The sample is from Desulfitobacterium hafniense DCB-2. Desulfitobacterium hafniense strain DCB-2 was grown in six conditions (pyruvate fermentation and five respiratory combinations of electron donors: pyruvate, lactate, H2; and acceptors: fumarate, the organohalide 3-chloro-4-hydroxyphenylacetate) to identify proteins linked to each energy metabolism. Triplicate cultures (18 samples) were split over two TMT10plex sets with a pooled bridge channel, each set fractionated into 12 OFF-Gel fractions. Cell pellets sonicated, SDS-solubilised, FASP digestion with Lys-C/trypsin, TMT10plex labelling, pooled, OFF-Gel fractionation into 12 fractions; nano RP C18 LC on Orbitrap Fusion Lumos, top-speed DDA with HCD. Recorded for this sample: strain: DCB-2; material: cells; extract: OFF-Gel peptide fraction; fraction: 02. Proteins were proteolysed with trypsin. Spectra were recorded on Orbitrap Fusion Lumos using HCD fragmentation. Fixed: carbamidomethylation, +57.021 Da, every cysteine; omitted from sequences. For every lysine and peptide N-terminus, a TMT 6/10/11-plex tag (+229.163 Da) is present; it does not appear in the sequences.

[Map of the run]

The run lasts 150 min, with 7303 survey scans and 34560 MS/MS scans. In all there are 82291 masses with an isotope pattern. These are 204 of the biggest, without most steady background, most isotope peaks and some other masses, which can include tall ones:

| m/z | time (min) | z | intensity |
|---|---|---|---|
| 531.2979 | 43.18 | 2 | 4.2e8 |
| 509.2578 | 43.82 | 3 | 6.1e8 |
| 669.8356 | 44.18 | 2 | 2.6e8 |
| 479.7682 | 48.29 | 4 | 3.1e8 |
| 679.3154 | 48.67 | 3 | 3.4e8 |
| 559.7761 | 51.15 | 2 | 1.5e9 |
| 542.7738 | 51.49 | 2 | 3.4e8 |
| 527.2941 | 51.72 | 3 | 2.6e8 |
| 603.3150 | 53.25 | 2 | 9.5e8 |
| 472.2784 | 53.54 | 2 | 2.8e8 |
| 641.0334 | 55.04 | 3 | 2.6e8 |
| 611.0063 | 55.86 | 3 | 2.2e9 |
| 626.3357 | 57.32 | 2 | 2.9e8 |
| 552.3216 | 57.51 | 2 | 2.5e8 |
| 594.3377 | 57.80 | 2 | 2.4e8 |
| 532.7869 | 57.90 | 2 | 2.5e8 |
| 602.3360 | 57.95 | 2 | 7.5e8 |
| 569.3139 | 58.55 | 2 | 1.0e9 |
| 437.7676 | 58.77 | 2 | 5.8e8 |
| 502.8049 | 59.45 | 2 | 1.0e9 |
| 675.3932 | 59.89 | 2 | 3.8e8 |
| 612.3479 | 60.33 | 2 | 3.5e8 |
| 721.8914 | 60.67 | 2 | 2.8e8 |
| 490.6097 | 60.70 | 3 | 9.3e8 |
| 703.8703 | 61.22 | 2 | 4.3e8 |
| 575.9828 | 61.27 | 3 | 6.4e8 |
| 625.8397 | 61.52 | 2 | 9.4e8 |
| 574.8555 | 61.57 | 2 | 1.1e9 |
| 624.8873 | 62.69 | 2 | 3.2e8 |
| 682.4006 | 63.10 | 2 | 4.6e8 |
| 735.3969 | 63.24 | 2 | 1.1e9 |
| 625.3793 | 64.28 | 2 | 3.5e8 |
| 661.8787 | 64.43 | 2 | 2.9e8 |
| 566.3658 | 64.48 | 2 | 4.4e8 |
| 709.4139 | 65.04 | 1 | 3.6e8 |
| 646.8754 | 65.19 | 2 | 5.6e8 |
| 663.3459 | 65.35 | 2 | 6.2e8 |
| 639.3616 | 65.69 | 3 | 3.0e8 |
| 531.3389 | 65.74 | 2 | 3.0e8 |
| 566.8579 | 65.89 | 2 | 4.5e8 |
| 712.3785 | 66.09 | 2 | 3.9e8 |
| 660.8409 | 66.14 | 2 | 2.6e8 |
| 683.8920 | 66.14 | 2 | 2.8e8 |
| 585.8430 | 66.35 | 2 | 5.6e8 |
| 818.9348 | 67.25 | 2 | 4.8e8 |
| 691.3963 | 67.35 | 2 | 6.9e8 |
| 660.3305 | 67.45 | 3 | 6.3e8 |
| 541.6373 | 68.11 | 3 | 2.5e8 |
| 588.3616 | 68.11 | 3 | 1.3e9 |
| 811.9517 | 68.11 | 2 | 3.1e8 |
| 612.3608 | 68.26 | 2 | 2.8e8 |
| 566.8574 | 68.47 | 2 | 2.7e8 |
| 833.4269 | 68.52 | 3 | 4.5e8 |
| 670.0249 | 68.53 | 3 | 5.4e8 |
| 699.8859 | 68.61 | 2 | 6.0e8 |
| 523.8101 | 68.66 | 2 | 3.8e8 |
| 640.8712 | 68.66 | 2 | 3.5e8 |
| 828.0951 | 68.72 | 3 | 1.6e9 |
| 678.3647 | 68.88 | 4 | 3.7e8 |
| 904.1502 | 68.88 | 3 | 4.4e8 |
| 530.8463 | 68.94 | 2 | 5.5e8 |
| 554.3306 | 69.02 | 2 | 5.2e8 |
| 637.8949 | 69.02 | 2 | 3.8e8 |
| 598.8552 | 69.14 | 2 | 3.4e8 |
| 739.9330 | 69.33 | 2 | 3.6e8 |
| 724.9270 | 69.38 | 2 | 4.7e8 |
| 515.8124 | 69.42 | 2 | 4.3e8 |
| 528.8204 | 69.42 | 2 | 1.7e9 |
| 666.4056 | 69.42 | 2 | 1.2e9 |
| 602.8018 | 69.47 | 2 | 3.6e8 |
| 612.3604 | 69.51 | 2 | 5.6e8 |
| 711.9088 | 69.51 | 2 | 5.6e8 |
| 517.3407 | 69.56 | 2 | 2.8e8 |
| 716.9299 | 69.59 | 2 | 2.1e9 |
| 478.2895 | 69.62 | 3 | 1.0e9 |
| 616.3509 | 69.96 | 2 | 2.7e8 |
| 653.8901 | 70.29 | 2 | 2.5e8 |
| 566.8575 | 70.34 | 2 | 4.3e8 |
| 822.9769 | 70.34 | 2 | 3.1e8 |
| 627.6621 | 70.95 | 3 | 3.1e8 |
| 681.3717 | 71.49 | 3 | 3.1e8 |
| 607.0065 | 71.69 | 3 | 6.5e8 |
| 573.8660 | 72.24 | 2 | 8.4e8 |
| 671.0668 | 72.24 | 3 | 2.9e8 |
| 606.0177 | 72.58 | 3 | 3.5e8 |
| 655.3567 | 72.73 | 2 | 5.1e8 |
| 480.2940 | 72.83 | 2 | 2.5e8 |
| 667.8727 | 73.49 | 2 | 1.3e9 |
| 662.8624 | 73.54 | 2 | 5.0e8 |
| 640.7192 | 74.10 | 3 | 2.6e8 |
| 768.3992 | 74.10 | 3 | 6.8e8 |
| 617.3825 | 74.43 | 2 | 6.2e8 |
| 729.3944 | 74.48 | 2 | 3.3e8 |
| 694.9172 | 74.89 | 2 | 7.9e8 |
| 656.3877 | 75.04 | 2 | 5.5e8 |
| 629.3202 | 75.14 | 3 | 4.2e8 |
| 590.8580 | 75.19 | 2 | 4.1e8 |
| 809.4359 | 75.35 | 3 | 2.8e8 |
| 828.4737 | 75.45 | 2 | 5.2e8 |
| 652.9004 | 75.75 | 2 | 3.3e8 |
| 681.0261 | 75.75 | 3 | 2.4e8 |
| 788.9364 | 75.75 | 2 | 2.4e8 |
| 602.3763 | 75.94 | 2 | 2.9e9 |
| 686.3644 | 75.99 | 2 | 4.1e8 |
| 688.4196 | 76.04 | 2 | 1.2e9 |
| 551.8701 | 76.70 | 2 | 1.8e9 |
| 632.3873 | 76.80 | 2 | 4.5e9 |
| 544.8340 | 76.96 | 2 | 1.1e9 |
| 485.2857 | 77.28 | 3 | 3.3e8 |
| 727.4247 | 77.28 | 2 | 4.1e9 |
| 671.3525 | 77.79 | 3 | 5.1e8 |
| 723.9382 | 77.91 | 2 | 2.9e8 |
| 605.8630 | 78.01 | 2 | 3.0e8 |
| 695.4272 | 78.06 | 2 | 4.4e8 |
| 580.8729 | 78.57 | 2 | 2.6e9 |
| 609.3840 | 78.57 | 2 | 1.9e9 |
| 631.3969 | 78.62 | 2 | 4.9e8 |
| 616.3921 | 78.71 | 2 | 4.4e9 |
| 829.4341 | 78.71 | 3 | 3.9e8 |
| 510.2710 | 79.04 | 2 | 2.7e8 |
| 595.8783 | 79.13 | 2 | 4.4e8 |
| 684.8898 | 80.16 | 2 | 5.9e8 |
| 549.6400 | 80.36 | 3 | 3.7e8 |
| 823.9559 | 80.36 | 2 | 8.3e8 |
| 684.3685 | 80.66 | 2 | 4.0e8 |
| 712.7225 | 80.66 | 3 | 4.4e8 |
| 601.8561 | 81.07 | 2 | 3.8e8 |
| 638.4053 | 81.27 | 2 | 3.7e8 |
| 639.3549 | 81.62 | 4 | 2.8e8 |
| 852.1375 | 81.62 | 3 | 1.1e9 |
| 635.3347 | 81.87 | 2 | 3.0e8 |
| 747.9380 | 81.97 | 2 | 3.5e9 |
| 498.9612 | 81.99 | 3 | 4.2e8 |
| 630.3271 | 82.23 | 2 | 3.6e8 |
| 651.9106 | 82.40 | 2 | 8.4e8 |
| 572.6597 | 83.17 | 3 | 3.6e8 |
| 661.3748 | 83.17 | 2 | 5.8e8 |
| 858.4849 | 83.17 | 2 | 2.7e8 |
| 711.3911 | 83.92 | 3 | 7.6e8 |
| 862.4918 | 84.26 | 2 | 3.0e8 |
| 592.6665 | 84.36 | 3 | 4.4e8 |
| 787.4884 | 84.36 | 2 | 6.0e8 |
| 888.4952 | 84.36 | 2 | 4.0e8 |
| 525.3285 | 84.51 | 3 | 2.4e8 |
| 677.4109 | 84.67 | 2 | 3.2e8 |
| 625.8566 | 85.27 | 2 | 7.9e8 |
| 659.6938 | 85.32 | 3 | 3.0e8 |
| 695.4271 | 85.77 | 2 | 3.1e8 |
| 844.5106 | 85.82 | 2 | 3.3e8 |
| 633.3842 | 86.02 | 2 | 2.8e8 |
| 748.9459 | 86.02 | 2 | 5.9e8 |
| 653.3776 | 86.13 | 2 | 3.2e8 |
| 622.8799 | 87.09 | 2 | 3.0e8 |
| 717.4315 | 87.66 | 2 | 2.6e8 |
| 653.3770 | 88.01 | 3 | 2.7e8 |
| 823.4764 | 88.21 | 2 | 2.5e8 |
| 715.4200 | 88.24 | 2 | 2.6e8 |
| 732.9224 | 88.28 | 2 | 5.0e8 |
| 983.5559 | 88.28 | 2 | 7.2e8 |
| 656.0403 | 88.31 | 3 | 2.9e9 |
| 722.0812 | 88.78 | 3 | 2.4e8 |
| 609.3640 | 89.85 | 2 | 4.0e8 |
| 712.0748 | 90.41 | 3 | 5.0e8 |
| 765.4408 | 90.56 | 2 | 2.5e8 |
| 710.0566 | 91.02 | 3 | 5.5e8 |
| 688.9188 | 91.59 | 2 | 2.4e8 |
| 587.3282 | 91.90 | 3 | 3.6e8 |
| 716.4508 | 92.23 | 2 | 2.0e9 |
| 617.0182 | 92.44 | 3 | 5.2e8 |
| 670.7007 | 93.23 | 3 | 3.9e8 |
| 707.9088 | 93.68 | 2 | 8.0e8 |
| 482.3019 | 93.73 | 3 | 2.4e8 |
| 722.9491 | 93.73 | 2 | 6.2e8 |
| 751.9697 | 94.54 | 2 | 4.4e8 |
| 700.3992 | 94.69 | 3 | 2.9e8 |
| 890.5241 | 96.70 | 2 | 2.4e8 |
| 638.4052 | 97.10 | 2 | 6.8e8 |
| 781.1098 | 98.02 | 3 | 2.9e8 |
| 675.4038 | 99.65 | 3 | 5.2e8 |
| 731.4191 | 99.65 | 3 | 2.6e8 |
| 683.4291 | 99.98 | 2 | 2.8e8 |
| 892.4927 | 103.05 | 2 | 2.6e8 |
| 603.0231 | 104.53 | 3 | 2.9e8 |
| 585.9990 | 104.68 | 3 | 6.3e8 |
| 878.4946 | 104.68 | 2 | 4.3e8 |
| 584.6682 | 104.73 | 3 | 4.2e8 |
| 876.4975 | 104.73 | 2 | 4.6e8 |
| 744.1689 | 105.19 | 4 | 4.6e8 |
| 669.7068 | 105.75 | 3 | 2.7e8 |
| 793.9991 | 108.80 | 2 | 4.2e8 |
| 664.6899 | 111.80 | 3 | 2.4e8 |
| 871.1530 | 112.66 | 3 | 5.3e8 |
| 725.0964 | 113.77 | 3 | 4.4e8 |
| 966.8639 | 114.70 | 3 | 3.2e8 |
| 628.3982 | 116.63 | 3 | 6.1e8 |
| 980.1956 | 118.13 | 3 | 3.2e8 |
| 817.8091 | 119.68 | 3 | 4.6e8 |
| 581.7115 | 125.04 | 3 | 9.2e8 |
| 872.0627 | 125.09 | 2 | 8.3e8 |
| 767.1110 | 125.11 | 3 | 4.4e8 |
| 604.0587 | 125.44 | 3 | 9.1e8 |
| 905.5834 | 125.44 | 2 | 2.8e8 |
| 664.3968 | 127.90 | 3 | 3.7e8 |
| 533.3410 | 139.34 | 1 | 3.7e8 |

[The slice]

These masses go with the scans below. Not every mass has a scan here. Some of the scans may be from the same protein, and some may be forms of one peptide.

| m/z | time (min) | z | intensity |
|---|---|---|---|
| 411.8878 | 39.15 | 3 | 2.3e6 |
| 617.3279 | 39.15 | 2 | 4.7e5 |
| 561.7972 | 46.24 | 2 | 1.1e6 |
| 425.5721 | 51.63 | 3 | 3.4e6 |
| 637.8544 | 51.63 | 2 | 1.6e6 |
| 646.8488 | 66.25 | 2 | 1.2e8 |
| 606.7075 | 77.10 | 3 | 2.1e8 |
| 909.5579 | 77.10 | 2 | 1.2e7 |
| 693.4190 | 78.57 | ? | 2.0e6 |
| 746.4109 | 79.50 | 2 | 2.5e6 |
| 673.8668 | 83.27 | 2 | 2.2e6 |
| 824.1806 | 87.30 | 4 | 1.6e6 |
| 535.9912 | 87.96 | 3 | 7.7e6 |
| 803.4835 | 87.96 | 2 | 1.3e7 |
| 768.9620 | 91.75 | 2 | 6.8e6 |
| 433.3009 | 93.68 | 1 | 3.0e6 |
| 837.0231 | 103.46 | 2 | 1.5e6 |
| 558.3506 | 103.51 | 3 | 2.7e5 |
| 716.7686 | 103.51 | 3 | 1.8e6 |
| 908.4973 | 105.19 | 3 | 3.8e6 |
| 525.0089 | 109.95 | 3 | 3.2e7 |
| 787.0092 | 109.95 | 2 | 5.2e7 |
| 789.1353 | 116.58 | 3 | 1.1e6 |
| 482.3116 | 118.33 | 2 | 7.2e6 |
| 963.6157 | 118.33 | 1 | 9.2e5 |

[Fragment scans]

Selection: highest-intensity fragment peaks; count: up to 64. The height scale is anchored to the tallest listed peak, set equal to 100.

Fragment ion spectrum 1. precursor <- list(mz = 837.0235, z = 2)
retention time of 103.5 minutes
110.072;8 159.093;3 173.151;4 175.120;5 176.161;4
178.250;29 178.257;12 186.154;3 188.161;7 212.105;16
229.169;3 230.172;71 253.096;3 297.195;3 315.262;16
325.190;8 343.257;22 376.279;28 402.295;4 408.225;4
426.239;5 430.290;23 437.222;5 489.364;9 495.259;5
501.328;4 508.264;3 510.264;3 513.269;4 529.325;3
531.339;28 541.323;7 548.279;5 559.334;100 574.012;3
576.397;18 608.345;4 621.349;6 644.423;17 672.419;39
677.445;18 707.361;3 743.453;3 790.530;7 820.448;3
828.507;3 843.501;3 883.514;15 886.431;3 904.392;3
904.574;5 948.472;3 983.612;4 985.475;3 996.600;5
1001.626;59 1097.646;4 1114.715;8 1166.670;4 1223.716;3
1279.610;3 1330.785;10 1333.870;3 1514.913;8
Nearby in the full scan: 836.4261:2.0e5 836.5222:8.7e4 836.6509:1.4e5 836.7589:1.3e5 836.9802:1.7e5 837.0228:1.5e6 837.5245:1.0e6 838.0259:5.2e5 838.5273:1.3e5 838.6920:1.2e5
Proposed peptide: LSEIPNITSIK (confidence 99%)
Source protein: 4-hydroxy-tetrahydrodipicolinate synthase (dapA, B8FQY8)
Assigned peaks: int. PN = 212.11 | cleaved tag = 230.17 | a(1) = 315.26 | int. IPN = 325.19 | b(1) = 343.26 | y(1) = 376.28 | a(2) = 402.30 | int. PNIT = 426.24 | b(2) = 430.29 | y(2) = 489.36 | int. PNITS = 513.27 | a(3) = 531.34 | b(3)-18 = 541.32 | b(3) = 559.33 | y(3) = 576.40 | a(4) = 644.42 | b(4) = 672.42 | y(4) = 677.45 | y(5) = 790.53 | precursor-17^2 = 828.51 | b(6) = 883.51 | y(6) = 904.57 | y(7)-18 = 983.61 | b(7) = 996.60 | y(7) = 1001.63 | b(8) = 1097.65 | y(8) = 1114.72 | b(9)-18 = 1166.67 | y(10) = 1330.79

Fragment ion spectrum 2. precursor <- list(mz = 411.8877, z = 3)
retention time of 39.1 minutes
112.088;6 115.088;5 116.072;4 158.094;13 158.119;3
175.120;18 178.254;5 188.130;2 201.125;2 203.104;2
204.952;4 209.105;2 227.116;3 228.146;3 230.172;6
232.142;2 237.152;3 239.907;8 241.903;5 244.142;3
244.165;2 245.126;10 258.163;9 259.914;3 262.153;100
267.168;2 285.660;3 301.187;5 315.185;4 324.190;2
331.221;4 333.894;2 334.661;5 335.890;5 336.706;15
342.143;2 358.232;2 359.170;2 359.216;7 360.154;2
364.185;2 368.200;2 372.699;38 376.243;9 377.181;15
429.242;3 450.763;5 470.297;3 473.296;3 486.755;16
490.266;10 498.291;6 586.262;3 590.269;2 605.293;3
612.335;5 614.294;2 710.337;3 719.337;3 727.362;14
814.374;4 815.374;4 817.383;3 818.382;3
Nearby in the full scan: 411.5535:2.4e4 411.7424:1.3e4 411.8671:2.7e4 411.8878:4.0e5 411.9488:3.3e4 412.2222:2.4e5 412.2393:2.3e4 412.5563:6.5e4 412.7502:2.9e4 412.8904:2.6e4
Proposed peptide: ERNDLDSR (confidence 99%)
Source protein: CoA-substrate-specific enzyme activase (Dhaf_3911, B8FSD8)
Assigned peaks: imm. R-17 = 112.09 | y(1)-17 = 158.09 | y(1) = 175.12 | cleaved tag = 230.17 | y(2)-18 = 244.14 | y(2)-17 = 245.13 | b(2)^2 = 258.16 | y(2) = 262.15 | b(3)^2 = 315.19 | a(1) = 331.22 | y(3)-18 = 359.17 | b(1) = 359.22 | y(3)-17 = 360.15 | b(4)-17^2 = 364.19 | b(4)^2 = 372.70 | y(3) = 377.18 | b(5)^2 = 429.24 | b(6)^2 = 486.76 | y(4) = 490.27 | b(2)-17 = 498.29 | y(5) = 605.29 | b(3)-17 = 612.34 | y(6) = 719.34 | b(4)-17 = 727.36

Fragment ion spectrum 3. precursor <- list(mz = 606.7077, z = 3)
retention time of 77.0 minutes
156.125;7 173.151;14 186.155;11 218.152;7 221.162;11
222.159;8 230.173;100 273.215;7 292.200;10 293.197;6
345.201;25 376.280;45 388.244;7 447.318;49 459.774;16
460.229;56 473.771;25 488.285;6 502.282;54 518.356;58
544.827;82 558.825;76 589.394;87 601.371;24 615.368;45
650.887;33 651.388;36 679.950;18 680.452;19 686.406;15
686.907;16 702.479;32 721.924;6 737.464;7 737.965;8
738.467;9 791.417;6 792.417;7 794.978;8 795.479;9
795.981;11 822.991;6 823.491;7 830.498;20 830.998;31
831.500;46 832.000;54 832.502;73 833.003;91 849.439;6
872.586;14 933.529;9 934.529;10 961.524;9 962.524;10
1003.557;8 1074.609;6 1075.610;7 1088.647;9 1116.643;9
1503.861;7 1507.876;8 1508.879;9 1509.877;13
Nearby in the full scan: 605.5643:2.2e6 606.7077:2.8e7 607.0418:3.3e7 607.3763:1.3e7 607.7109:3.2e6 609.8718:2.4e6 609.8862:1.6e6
Proposed peptide: DDKEGLIAAAK (confidence 99%)
Source protein: [methyl-Co(III) glycine betaine-specific corrinoid protein]--tetrahydrofolate methyltransferase (mtgA, Q24SP6)
Assigned peaks: cleaved tag = 230.17 | b(1) = 345.20 | y(1) = 376.28 | y(2) = 447.32 | b(2) = 460.23 | b(4)^2 = 473.77 | b(5)^2 = 502.28 | y(3) = 518.36 | b(6)^2 = 558.83 | y(4) = 589.39 | b(7)^2 = 615.37 | b(8)^2 = 650.89 | b(8)^2 iso1 = 651.39 | y(9)^2 = 679.95 | y(9)^2 iso1 = 680.45 | b(9)^2 = 686.41 | b(9)^2 iso1 = 686.91 | y(5) = 702.48 | b(10)^2 = 721.92 | y(10)^2 = 737.46 | y(10)^2 iso1 = 737.97 | y(10)^2 iso2 = 738.47 | y(7) = 872.59 | b(5) = 1003.56 | a(6) = 1088.65 | b(6) = 1116.64

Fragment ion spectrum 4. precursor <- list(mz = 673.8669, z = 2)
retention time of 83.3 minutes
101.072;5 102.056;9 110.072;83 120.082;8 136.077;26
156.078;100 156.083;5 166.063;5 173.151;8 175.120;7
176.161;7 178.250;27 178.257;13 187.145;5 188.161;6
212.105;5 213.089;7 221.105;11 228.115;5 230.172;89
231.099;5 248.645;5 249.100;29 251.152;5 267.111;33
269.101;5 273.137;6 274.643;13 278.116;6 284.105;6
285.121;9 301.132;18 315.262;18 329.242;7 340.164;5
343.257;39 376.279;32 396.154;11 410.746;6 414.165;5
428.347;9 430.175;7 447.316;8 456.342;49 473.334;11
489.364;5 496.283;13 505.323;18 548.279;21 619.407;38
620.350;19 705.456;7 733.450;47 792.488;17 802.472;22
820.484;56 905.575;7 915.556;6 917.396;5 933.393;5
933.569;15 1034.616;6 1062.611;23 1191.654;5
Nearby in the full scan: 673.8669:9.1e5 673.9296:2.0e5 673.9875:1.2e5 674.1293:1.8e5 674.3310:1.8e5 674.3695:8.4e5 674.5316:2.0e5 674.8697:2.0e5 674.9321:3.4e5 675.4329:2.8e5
Proposed peptide: LIYNSIEEH (confidence 99%)
Source protein: [methyl-Co(III) glycine betaine-specific corrinoid protein]--tetrahydrofolate methyltransferase (mtgA, Q24SP6)
Assigned peaks: imm. E = 102.06 | imm. H = 110.07 | imm. Y = 136.08 | y(1) = 156.08 | cleaved tag = 230.17 | y(2)-18 = 267.11 | int. YN = 278.12 | y(2) = 285.12 | a(1) = 315.26 | b(1) = 343.26 | y(3)-18 = 396.15 | y(3) = 414.17 | a(2) = 428.35 | b(2) = 456.34 | b(3) = 619.41 | a(4) = 705.46 | b(4) = 733.45 | a(5) = 792.49 | b(5)-18 = 802.47 | b(5) = 820.48 | a(6) = 905.58 | b(6)-18 = 915.56 | b(6) = 933.57 | a(7) = 1034.62 | b(7) = 1062.61 | b(8) = 1191.65

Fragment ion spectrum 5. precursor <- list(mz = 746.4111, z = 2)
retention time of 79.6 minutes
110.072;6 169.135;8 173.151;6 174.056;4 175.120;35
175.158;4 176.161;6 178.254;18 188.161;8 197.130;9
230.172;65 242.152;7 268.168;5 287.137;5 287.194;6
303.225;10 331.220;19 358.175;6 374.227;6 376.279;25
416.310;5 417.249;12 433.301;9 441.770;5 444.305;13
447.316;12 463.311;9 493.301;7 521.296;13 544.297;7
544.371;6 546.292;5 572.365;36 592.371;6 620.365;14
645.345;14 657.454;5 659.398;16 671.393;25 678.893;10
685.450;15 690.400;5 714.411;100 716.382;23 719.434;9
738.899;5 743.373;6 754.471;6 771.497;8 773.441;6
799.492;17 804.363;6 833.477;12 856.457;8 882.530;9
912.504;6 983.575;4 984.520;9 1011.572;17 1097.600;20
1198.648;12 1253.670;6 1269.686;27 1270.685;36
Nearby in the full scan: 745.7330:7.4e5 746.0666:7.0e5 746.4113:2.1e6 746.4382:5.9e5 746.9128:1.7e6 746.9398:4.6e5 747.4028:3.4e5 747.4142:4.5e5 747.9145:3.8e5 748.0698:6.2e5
Proposed peptide: TLQLNM[Oxidation]ELER (confidence 99%)
Source protein: Bacterioferritin (Dhaf_0056, B8FY20)
Assigned peaks: y(1) = 175.12 | cleaved tag = 230.17 | y(2)-17 = 287.14 | a(1) = 303.23 | b(1) = 331.22 | a(2) = 416.31 | y(3) = 417.25 | b(2) = 444.31 | a(3) = 544.37 | y(4) = 546.29 | b(3) = 572.37 | a(4) = 657.45 | b(4) = 685.45 | precursor-64^2 = 714.41 | y(6)-64 = 743.37 | a(5) = 771.50 | b(5) = 799.49 | y(7)-64 = 856.46 | b(6)-64 = 882.53 | y(8)-64 = 984.52 | b(7)-64 = 1011.57 | y(9)-64 = 1097.60
Looks chimeric with: GSFVVNPEGK, charge 2, m/z 746.44; its peaks: b(2) = 374.23 | y(1) = 376.28 | y(2) = 433.30 | b(3) = 521.30 | b(4) = 620.37 | y(4) = 659.40 | b(5) = 719.43 | y(5) = 773.44 | b(6) = 833.48

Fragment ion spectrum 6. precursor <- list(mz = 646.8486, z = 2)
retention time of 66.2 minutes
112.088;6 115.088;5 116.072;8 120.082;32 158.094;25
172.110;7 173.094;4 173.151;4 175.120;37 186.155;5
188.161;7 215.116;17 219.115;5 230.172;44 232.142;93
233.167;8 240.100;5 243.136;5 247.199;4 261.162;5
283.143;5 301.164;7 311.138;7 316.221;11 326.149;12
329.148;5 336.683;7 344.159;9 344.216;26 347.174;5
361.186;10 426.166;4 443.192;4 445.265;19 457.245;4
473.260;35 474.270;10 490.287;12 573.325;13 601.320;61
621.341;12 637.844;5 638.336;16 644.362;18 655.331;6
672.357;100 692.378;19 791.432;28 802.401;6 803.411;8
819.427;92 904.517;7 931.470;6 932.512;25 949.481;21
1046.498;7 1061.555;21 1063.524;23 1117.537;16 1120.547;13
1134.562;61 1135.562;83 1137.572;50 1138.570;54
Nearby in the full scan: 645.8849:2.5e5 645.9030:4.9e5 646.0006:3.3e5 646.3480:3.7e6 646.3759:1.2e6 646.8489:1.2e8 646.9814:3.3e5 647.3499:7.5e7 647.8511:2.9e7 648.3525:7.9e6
Proposed peptide: NEQAFIEGR (confidence 99%)
Source protein: Transcription elongation factor GreA (greA, B8FZE7)
Assigned peaks: imm. R-17 = 112.09 | imm. F = 120.08 | y(1)-17 = 158.09 | y(1) = 175.12 | y(2)-17 = 215.12 | int. AF = 219.12 | cleaved tag = 230.17 | y(2) = 232.14 | int. FI-28 = 233.17 | int. IE = 243.14 | int. FI = 261.16 | int. EQA-18 = 311.14 | a(1) = 316.22 | int. EQA = 329.15 | y(3)-17 = 344.16 | b(1) = 344.22 | int. QAF = 347.17 | y(3) = 361.19 | a(2) = 445.27 | y(4)-17 = 457.25 | b(2) = 473.26 | y(4) = 474.27 | a(3) = 573.33 | b(3) = 601.32 | y(5) = 621.34 | precursor-18^2 = 637.84 | precursor-17^2 = 638.34 | a(4) = 644.36 | b(4)-17 = 655.33 | b(4) = 672.36 | y(6) = 692.38 | a(5) = 791.43 | b(5)-17 = 802.40 | y(7)-17 = 803.41 | b(5) = 819.43 | a(6) = 904.52 | y(8)-18 = 931.47 | b(6) = 932.51 | y(8) = 949.48 | b(7) = 1061.56

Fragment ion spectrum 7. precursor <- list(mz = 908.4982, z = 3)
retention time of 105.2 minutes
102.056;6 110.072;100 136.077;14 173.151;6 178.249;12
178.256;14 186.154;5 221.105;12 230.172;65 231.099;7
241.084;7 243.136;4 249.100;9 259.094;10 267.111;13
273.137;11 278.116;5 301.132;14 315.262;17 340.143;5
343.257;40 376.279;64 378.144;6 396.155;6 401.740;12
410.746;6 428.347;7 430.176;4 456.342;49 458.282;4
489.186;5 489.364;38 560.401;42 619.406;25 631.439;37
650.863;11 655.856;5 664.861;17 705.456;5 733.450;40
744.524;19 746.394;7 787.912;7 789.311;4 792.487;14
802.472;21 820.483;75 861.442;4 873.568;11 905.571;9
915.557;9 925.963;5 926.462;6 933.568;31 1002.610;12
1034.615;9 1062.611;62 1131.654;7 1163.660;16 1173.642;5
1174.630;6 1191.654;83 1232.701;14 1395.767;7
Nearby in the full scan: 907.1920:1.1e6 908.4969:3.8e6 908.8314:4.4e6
Against scan 4, the neutral mass is about 1376.75 Da heavier. The peaks in common include that scan's b(1), b(2), b(3), b(4), b(5), b(6), b(7) and b(8).
Proposed peptide: LIYNSIEEHYTEEELAAIK (confidence 99%)
Source protein: [methyl-Co(III) glycine betaine-specific corrinoid protein]--tetrahydrofolate methyltransferase (mtgA, Q24SP6)
Assigned peaks: imm. E = 102.06 | imm. H = 110.07 | imm. Y = 136.08 | cleaved tag = 230.17 | int. TE = 231.10 | int. EE-18 = 241.08 | int. IE = 243.14 | int. EH-18 = 249.10 | int. EE = 259.09 | int. EH = 267.11 | int. HY-28 = 273.14 | int. YN = 278.12 | int. HY = 301.13 | a(1) = 315.26 | b(1) = 343.26 | y(1) = 376.28 | int. EEH-18 = 378.14 | int. EEH = 396.16 | a(2) = 428.35 | int. EHY = 430.18 | b(2) = 456.34 | int. TEEE = 489.19 | y(2) = 489.36 | y(3) = 560.40 | b(3) = 619.41 | y(4) = 631.44 | b(9)-18^2 = 655.86 | b(9)^2 = 664.86 | a(4) = 705.46 | b(4) = 733.45 | y(5) = 744.52 | b(10)^2 = 746.39 | b(11)-18^2 = 787.91 | a(5) = 792.49 | b(5)-18 = 802.47 | b(5) = 820.48 | b(12)^2 = 861.44 | y(6) = 873.57 | a(6) = 905.57 | b(6)-18 = 915.56 | b(13)^2 = 925.96 | b(13)^2 iso1 = 926.46 | b(6) = 933.57 | y(7) = 1002.61 | a(7) = 1034.62 | b(7) = 1062.61 | y(8) = 1131.65 | a(8) = 1163.66 | b(8)-18 = 1173.64 | b(8)-17 = 1174.63 | b(8) = 1191.65 | y(9) = 1232.70 | y(10) = 1395.77

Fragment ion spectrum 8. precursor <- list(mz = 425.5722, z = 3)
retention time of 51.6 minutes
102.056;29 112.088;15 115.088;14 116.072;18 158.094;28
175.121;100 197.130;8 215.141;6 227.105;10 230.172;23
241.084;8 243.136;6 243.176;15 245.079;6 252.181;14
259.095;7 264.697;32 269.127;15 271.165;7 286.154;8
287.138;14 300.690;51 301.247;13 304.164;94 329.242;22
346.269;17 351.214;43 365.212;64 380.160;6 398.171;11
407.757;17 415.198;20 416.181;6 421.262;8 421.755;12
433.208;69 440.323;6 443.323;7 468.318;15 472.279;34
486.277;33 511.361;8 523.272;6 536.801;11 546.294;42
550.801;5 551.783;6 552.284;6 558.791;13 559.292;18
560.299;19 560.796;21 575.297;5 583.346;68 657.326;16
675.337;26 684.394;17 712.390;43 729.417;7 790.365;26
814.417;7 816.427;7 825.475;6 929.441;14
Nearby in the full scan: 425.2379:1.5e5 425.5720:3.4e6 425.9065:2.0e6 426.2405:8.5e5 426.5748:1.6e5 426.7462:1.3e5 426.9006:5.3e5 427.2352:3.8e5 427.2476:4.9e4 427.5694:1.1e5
Proposed peptide: VRDEIEER (confidence 99%)
Source protein: Arsenate reductase (arsC, B8G153)
Assigned peaks: imm. E = 102.06 | imm. R-17 = 112.09 | y(1)-17 = 158.09 | y(1) = 175.12 | int. EI-28 = 215.14 | cleaved tag = 230.17 | int. EE-18 = 241.08 | int. EI = 243.14 | b(2)^2 = 243.18 | int. DE = 245.08 | int. EE = 259.10 | y(2)-18 = 286.15 | y(2)-17 = 287.14 | b(3)^2 = 300.69 | a(1) = 301.25 | y(2) = 304.16 | b(1) = 329.24 | b(4)^2 = 365.21 | y(3)-18 = 415.20 | y(3)-17 = 416.18 | b(5)^2 = 421.76 | y(3) = 433.21 | b(2)-17 = 468.32 | b(6)^2 = 486.28 | y(4) = 546.29 | b(7)^2 = 550.80 | b(3)-17 = 583.35 | y(5)-18 = 657.33 | y(5) = 675.34 | b(4)-17 = 712.39 | b(4) = 729.42 | y(6) = 790.37 | b(5)-17 = 825.48 | y(7)-17 = 929.44

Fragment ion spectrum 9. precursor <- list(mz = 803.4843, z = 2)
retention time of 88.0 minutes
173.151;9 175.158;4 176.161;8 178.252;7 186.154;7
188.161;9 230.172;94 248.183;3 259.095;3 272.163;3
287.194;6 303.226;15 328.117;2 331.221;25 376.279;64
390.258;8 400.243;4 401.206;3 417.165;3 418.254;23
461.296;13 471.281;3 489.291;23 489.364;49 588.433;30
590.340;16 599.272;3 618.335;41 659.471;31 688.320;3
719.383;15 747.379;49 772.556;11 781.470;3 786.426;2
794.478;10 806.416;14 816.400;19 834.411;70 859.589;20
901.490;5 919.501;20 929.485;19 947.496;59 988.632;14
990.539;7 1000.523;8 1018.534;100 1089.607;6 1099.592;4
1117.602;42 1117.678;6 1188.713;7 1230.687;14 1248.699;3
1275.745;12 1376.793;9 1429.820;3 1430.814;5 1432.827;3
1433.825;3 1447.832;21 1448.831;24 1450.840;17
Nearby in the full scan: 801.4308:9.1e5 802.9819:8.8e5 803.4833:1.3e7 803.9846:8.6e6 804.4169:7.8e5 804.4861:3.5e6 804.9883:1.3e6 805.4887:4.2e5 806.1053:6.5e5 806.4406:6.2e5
Proposed peptide: TSAEESLAVLK (confidence 99%)
Source protein: CoA-substrate-specific enzyme activase (Dhaf_3911, B8FSD8)
Assigned peaks: cleaved tag = 230.17 | int. EE = 259.10 | int. SLA = 272.16 | a(1) = 303.23 | b(1) = 331.22 | y(1) = 376.28 | a(2) = 390.26 | b(2)-18 = 400.24 | int. ESLA = 401.21 | int. SAEE = 417.17 | b(2) = 418.25 | a(3) = 461.30 | b(3)-18 = 471.28 | b(3) = 489.29 | y(2) = 489.36 | y(3) = 588.43 | a(4) = 590.34 | b(4) = 618.34 | y(4) = 659.47 | a(5) = 719.38 | b(5) = 747.38 | y(5) = 772.56 | precursor-18^2 = 794.48 | a(6) = 806.42 | b(6)-18 = 816.40 | b(6) = 834.41 | y(6) = 859.59 | a(7) = 919.50 | b(7)-18 = 929.49 | b(7) = 947.50 | y(7) = 988.63 | a(8) = 990.54 | b(8)-18 = 1000.52 | b(8) = 1018.53 | a(9) = 1089.61 | b(9)-18 = 1099.59 | b(9) = 1117.60 | y(8) = 1117.68 | y(9) = 1188.71 | b(10) = 1230.69 | y(10) = 1275.75

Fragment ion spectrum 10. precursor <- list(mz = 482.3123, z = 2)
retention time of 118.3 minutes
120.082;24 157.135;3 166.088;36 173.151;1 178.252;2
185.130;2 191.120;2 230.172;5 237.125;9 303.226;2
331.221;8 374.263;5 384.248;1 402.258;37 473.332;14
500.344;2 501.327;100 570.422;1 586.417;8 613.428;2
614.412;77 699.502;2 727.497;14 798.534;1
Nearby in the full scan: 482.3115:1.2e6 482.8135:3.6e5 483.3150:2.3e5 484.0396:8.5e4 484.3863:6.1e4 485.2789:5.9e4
Proposed peptide: TAVILAF (confidence 99%)
Source protein: [methyl-Co(III) glycine betaine-specific corrinoid protein]--tetrahydrofolate methyltransferase (mtgA, Q24SP6)
Assigned peaks: imm. F = 120.08 | int. LA-28 = 157.14 | y(1) = 166.09 | int. LA = 185.13 | cleaved tag = 230.17 | y(2) = 237.13 | a(1) = 303.23 | b(1) = 331.22 | a(2) = 374.26 | b(2)-18 = 384.25 | b(2) = 402.26 | a(3) = 473.33 | b(3) = 501.33 | a(4) = 586.42 | b(4) = 614.41 | a(5) = 699.50 | b(5) = 727.50 | b(6) = 798.53

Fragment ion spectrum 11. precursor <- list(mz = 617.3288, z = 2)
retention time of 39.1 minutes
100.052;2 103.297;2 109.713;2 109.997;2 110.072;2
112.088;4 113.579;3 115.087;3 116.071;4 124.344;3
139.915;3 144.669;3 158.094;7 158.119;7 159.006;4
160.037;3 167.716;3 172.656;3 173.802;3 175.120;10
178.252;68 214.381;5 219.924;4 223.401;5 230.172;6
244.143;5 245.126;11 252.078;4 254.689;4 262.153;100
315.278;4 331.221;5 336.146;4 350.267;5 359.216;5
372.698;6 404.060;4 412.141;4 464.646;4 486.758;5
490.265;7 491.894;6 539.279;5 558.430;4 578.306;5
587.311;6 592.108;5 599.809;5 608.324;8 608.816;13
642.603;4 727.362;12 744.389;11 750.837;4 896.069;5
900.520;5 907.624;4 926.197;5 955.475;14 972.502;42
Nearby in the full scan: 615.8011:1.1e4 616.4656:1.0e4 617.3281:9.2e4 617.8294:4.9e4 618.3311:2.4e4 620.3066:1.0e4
The same neutral mass as scan 2, at another charge and at about the same time. Shared peaks include that scan's b(1), b(4)^2, b(6)^2, y(1), y(2) and y(4).
Proposed peptide: ERNDLDSR (confidence 85%)
Source protein: CoA-substrate-specific enzyme activase (Dhaf_3911, B8FSD8)
Assigned peaks: imm. R-17 = 112.09 | y(1)-17 = 158.09 | y(1) = 175.12 | cleaved tag = 230.17 | y(2)-18 = 244.14 | y(2)-17 = 245.13 | y(2) = 262.15 | a(1) = 331.22 | b(1) = 359.22 | b(4)^2 = 372.70 | b(6)^2 = 486.76 | y(4) = 490.27 | precursor-18^2 = 608.32 | precursor-17^2 = 608.82 | b(4)-17 = 727.36 | b(4) = 744.39 | b(6)-17 = 955.48 | b(6) = 972.50

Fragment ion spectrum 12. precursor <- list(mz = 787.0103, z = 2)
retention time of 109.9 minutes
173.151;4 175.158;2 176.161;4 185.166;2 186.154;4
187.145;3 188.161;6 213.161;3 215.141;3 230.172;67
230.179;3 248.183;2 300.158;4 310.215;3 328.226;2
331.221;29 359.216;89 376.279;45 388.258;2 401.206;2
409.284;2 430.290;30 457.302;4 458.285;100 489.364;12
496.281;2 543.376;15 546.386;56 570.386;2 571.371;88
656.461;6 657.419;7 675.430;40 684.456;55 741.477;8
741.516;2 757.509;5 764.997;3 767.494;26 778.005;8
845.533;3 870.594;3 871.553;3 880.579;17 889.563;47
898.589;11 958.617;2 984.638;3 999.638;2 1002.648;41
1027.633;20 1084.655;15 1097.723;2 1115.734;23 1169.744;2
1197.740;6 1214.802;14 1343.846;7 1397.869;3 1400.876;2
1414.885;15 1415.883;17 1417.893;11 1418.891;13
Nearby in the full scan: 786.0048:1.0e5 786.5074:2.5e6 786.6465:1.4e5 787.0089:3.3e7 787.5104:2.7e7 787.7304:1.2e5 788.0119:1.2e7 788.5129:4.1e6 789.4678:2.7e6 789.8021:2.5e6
Proposed peptide: EVILTIEGLK (confidence 99%)
Source protein: Transcription elongation factor GreA (greA, B8FZE7)
Assigned peaks: int. VI-28 = 185.17 | int. LT-28 = 187.15 | int. VI = 213.16 | int. LT = 215.14 | cleaved tag = 230.17 | int. IEG = 300.16 | int. ILT-18 = 310.22 | int. ILT = 328.23 | a(1) = 331.22 | b(1) = 359.22 | y(1) = 376.28 | int. TIEG = 401.21 | a(2) = 430.29 | b(2) = 458.29 | y(2) = 489.36 | a(3) = 543.38 | y(3) = 546.39 | b(3) = 571.37 | a(4) = 656.46 | y(4)-18 = 657.42 | y(4) = 675.43 | b(4) = 684.46 | b(5)-18 = 767.49 | precursor-18^2 = 778.01 | a(6) = 870.59 | y(6)-18 = 871.55 | b(6)-18 = 880.58 | y(6) = 889.56 | b(6) = 898.59 | y(7)-18 = 984.64 | a(7) = 999.64 | y(7) = 1002.65 | b(7) = 1027.63 | b(8) = 1084.66 | y(8)-18 = 1097.72 | y(8) = 1115.73 | a(9) = 1169.74 | b(9) = 1197.74 | y(9) = 1214.80

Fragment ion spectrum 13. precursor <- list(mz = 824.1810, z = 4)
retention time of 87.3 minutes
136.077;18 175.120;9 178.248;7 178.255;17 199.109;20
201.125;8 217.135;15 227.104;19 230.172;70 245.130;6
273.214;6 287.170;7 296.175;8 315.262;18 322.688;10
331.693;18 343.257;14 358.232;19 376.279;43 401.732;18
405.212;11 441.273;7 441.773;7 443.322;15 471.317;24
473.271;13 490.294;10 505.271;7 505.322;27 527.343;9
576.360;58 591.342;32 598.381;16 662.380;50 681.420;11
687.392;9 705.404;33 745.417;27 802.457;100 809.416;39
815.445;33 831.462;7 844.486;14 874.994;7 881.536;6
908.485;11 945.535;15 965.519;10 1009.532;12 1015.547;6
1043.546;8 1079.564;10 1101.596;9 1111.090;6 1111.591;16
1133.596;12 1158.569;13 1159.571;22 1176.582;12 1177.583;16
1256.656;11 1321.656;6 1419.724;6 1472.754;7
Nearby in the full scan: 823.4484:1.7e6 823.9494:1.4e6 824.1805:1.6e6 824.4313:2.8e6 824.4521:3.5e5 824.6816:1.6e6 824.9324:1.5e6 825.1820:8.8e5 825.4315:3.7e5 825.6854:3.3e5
Proposed peptide: IM[Dioxidation]TAMVTPFNDKM[Oxidation]EVNYPEAEK (confidence 45%) / IMTAM[Dioxidation]VTPFNDKM[Oxidation]EVNYPEAEK (confidence 35%) / IM[Dioxidation]TAMVTP[Oxidation]FNDKMEVNYPEAEK (confidence 5%)
Source protein: 4-hydroxy-tetrahydrodipicolinate synthase (dapA, B8FQY8)
Assigned peaks for the first candidate: imm. Y = 136.08 | cleaved tag = 230.17 | a(1) = 315.26 | b(1) = 343.26 | y(1) = 376.28 | y(5)^2 = 401.73 | y(2) = 505.32 | y(3) = 576.36 | y(4)-18 = 687.39 | y(4) = 705.40 | y(5) = 802.46 | b(5) = 809.42 | int. PFNDK = 831.46 | b(6) = 908.49 | y(6) = 965.52 | b(7) = 1009.53 | y(7) = 1079.56

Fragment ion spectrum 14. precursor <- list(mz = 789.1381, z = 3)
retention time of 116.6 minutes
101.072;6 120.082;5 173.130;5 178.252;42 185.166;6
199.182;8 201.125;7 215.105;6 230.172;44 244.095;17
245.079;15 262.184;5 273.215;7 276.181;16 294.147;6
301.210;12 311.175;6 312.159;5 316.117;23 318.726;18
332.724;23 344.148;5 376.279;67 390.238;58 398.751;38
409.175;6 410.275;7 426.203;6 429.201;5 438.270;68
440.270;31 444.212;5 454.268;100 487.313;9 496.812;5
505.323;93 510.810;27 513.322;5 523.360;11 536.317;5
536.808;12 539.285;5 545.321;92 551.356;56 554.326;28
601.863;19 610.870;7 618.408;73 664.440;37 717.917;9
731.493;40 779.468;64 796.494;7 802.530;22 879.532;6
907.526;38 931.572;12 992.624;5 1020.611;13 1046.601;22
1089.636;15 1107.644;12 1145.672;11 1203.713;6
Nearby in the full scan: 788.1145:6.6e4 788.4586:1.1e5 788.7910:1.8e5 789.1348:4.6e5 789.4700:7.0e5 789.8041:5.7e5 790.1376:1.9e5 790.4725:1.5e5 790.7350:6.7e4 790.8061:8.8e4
Proposed peptide: AHLIDQLSLVDEALIEK (confidence 99%)
Source protein: Hydroxyethylthiazole kinase (thiM, B8FUD3)
Assigned peaks: imm. Q = 101.07 | int. LS-28 = 173.13 | int. LS = 201.13 | int. VD = 215.11 | cleaved tag = 230.17 | int. DQ = 244.10 | int. DE = 245.08 | a(1) = 273.22 | b(3)^2 = 276.18 | b(1) = 301.21 | int. DEA = 316.12 | b(4)^2 = 332.72 | int. VDE = 344.15 | y(1) = 376.28 | b(5)^2 = 390.24 | a(2) = 410.28 | int. DEAL = 429.20 | b(2) = 438.27 | int. DQLS = 444.21 | b(6)^2 = 454.27 | y(2)-18 = 487.31 | y(2) = 505.32 | b(7)^2 = 510.81 | a(3) = 523.36 | b(8)-18^2 = 545.32 | b(3) = 551.36 | b(8)^2 = 554.33 | b(9)-18^2 = 601.86 | b(9)^2 = 610.87 | y(3) = 618.41 | b(4) = 664.44 | b(11)^2 = 717.92 | y(4) = 731.49 | b(5) = 779.47 | y(5) = 802.53 | a(6) = 879.53 | b(6) = 907.53 | y(6) = 931.57 | a(7) = 992.62 | b(7) = 1020.61 | y(7) = 1046.60 | b(8)-18 = 1089.64 | b(8) = 1107.64 | y(8) = 1145.67 | b(9)-17 = 1203.71

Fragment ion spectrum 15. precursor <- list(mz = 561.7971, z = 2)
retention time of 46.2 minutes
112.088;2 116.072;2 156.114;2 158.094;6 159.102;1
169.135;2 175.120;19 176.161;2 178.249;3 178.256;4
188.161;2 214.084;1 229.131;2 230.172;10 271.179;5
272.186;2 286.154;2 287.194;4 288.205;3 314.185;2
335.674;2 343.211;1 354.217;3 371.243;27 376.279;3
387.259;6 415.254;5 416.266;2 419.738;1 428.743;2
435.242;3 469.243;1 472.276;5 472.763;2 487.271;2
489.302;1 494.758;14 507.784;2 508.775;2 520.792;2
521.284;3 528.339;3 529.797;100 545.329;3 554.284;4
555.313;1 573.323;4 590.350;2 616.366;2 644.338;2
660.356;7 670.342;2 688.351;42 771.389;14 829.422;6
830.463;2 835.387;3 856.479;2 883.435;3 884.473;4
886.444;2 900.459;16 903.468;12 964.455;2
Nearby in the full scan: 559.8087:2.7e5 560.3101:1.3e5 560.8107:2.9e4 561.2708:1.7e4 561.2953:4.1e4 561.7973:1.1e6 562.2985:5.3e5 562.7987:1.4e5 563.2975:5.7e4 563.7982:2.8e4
Proposed peptide: GQGTDM[Oxidation]LR (confidence 99%)
Source protein: Uncharacterized protein (Dhaf_0997, B8FYH0)
Assigned peaks: imm. R-17 = 112.09 | y(1)-17 = 158.09 | y(1) = 175.12 | cleaved tag = 230.17 | y(2)-17 = 271.18 | b(1) = 287.19 | y(2) = 288.21 | y(3)-64 = 371.24 | a(2) = 387.26 | b(2) = 415.25 | y(3) = 435.24 | b(3) = 472.28 | precursor-64^2 = 529.80 | a(4) = 545.33 | b(4)-18 = 555.31 | b(4) = 573.32 | y(6)-64 = 644.34 | a(5) = 660.36 | b(5)-18 = 670.34 | b(5) = 688.35 | b(6)-64 = 771.39 | b(6) = 835.39 | b(7)-64 = 884.47

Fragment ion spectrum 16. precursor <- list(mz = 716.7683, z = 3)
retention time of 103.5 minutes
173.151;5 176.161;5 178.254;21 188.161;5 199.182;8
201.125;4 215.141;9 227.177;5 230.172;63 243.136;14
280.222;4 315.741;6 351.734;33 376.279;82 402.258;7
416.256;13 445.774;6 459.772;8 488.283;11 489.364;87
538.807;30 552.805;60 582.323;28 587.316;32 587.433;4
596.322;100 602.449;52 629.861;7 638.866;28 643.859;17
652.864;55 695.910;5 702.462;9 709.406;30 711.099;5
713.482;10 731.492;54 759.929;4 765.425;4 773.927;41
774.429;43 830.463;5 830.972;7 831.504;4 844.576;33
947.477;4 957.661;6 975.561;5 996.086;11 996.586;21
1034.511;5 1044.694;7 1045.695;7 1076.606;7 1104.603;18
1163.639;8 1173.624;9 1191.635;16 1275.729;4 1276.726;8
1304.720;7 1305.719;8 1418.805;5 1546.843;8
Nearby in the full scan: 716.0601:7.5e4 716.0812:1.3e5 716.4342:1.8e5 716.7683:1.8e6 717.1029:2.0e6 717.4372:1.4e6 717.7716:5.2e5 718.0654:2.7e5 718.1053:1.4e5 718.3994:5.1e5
Proposed peptide: KDESGESLLEILK (confidence 99%)
Source protein: Transcriptional regulator, CdaR (Dhaf_2339, B8FTD6)
Assigned peaks: int. LL-28 = 199.18 | int. SL = 201.13 | int. LE-28 = 215.14 | int. LL = 227.18 | cleaved tag = 230.17 | int. LE = 243.14 | b(2)^2 = 351.73 | y(1) = 376.28 | b(3)^2 = 416.26 | b(4)^2 = 459.77 | b(5)^2 = 488.28 | y(2) = 489.36 | b(6)^2 = 552.81 | b(7)-18^2 = 587.32 | b(1) = 587.43 | b(7)^2 = 596.32 | y(3) = 602.45 | b(8)-18^2 = 643.86 | b(8)^2 = 652.86 | b(2) = 702.46 | b(9)^2 = 709.41 | precursor-17^3 = 711.10 | y(4)-18 = 713.48 | y(4) = 731.49 | b(10)^2 = 773.93 | b(10)^2 iso1 = 774.43 | b(11)^2 = 830.46 | b(11)^2 iso1 = 830.97 | b(3) = 831.50 | y(5) = 844.58 | y(6) = 957.66 | b(5) = 975.56 | y(7) = 1044.69 | y(7) iso1 = 1045.70 | a(6) = 1076.61 | b(6) = 1104.60 | a(7) = 1163.64 | b(7)-18 = 1173.62 | b(7) = 1191.64 | a(8) = 1276.73 | b(8) = 1304.72 | b(8) iso1 = 1305.72 | b(10) = 1546.84

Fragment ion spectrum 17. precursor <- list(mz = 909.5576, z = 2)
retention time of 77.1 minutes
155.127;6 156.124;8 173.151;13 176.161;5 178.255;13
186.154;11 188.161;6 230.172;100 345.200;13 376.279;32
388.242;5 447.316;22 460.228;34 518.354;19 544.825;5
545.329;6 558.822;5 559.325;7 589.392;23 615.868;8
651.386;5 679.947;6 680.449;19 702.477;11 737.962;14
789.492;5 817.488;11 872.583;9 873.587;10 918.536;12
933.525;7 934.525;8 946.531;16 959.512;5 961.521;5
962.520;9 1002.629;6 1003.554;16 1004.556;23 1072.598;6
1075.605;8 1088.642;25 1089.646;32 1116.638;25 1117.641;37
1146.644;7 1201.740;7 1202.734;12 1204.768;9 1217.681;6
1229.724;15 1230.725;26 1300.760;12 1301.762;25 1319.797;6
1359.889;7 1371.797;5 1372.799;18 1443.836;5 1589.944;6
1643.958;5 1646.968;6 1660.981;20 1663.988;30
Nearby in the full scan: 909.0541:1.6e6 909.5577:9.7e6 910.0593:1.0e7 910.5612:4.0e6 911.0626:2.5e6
Same neutral mass as scan 3, in a different charge state and at about the same time. Recurring here: scan 3's b(6)^2, y(1), y(2), y(3), y(4), y(5), y(7) and y(9)^2.
Proposed peptide: DDKEGLIAAAK (confidence 99%)
Source protein: [methyl-Co(III) glycine betaine-specific corrinoid protein]--tetrahydrofolate methyltransferase (mtgA, Q24SP6)
Assigned peaks: cleaved tag = 230.17 | b(1) = 345.20 | y(1) = 376.28 | y(2) = 447.32 | b(2) = 460.23 | y(3) = 518.35 | b(6)^2 = 558.82 | y(4) = 589.39 | y(9)^2 = 679.95 | y(5) = 702.48 | a(3) = 789.49 | b(3) = 817.49 | y(7) = 872.58 | a(4) = 918.54 | b(4) = 946.53 | b(5) = 1003.55 | a(6) = 1088.64 | a(6) iso1 = 1089.65 | b(6) = 1116.64 | b(7) = 1229.72 | b(8) = 1300.76 | b(9) = 1371.80

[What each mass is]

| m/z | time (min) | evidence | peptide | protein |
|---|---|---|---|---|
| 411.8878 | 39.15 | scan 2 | ERNDLDSR | CoA-substrate-specific enzyme activase (B8FSD8) |
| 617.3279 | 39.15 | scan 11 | ERNDLDSR | CoA-substrate-specific enzyme activase (B8FSD8) |
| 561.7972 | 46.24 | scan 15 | GQGTDM[Oxidation]LR | Uncharacterized protein (B8FYH0) |
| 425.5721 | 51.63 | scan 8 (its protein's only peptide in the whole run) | VRDEIEER | arsC (rests on one peptide) |
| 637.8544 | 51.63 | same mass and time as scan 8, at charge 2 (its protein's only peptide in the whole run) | VRDEIEER | arsC (rests on one peptide) |
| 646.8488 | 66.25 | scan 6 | NEQAFIEGR | greA |
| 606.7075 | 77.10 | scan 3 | DDKEGLIAAAK | mtgA |
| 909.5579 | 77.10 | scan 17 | DDKEGLIAAAK | mtgA |
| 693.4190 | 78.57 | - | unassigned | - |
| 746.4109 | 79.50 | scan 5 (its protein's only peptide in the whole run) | TLQLNM[Oxidation]ELER | Bacterioferritin (B8FY20) (rests on one peptide) |
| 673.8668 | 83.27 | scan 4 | LIYNSIEEH | mtgA |
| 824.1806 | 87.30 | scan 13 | IM[Dioxidation]TAMVTPFNDKM[Oxidation]EVNYPEAEK (site uncertain) | dapA |
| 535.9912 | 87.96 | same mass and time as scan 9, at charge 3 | TSAEESLAVLK | CoA-substrate-specific enzyme activase (B8FSD8) |
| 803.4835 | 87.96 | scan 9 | TSAEESLAVLK | CoA-substrate-specific enzyme activase (B8FSD8) |
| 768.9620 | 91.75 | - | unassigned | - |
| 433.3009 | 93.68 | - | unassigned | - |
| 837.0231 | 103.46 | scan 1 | LSEIPNITSIK | dapA |
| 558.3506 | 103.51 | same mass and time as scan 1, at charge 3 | LSEIPNITSIK | dapA |
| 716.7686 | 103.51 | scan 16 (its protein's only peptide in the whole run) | KDESGESLLEILK | Transcriptional regulator, CdaR (B8FTD6) (rests on one peptide) |
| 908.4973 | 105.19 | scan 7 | LIYNSIEEHYTEEELAAIK | mtgA |
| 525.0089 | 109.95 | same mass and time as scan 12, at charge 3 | EVILTIEGLK | greA |
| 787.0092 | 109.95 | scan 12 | EVILTIEGLK | greA |
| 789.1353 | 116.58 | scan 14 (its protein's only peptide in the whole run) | AHLIDQLSLVDEALIEK | thiM (rests on one peptide) |
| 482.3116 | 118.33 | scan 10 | TAVILAF | mtgA |
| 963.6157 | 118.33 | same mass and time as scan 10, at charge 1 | TAVILAF | mtgA |

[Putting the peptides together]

- Scans 1 and 13: 2 peptides of 4-hydroxy-tetrahydrodipicolinate synthase (dapA, B8FQY8). These scans cover residues 6-27 and 152-162 of its 291 residues.
- Scans 2, 9 and 11: 2 peptides of CoA-substrate-specific enzyme activase (Dhaf_3911, B8FSD8). These scans cover residues 39-57 of its 264 residues.
- Scans 3, 4, 7, 10 and 17: 4 peptides of [methyl-Co(III) glycine betaine-specific corrinoid protein]--tetrahydrofolate methyltransferase (mtgA, Q24SP6). These scans cover residues 126-144, 150-156 and 174-184 of its 306 residues.
- Scans 6 and 12: 2 peptides of Transcription elongation factor GreA (greA, B8FZE7). These scans cover residues 5-14 and 55-63 of its 156 residues.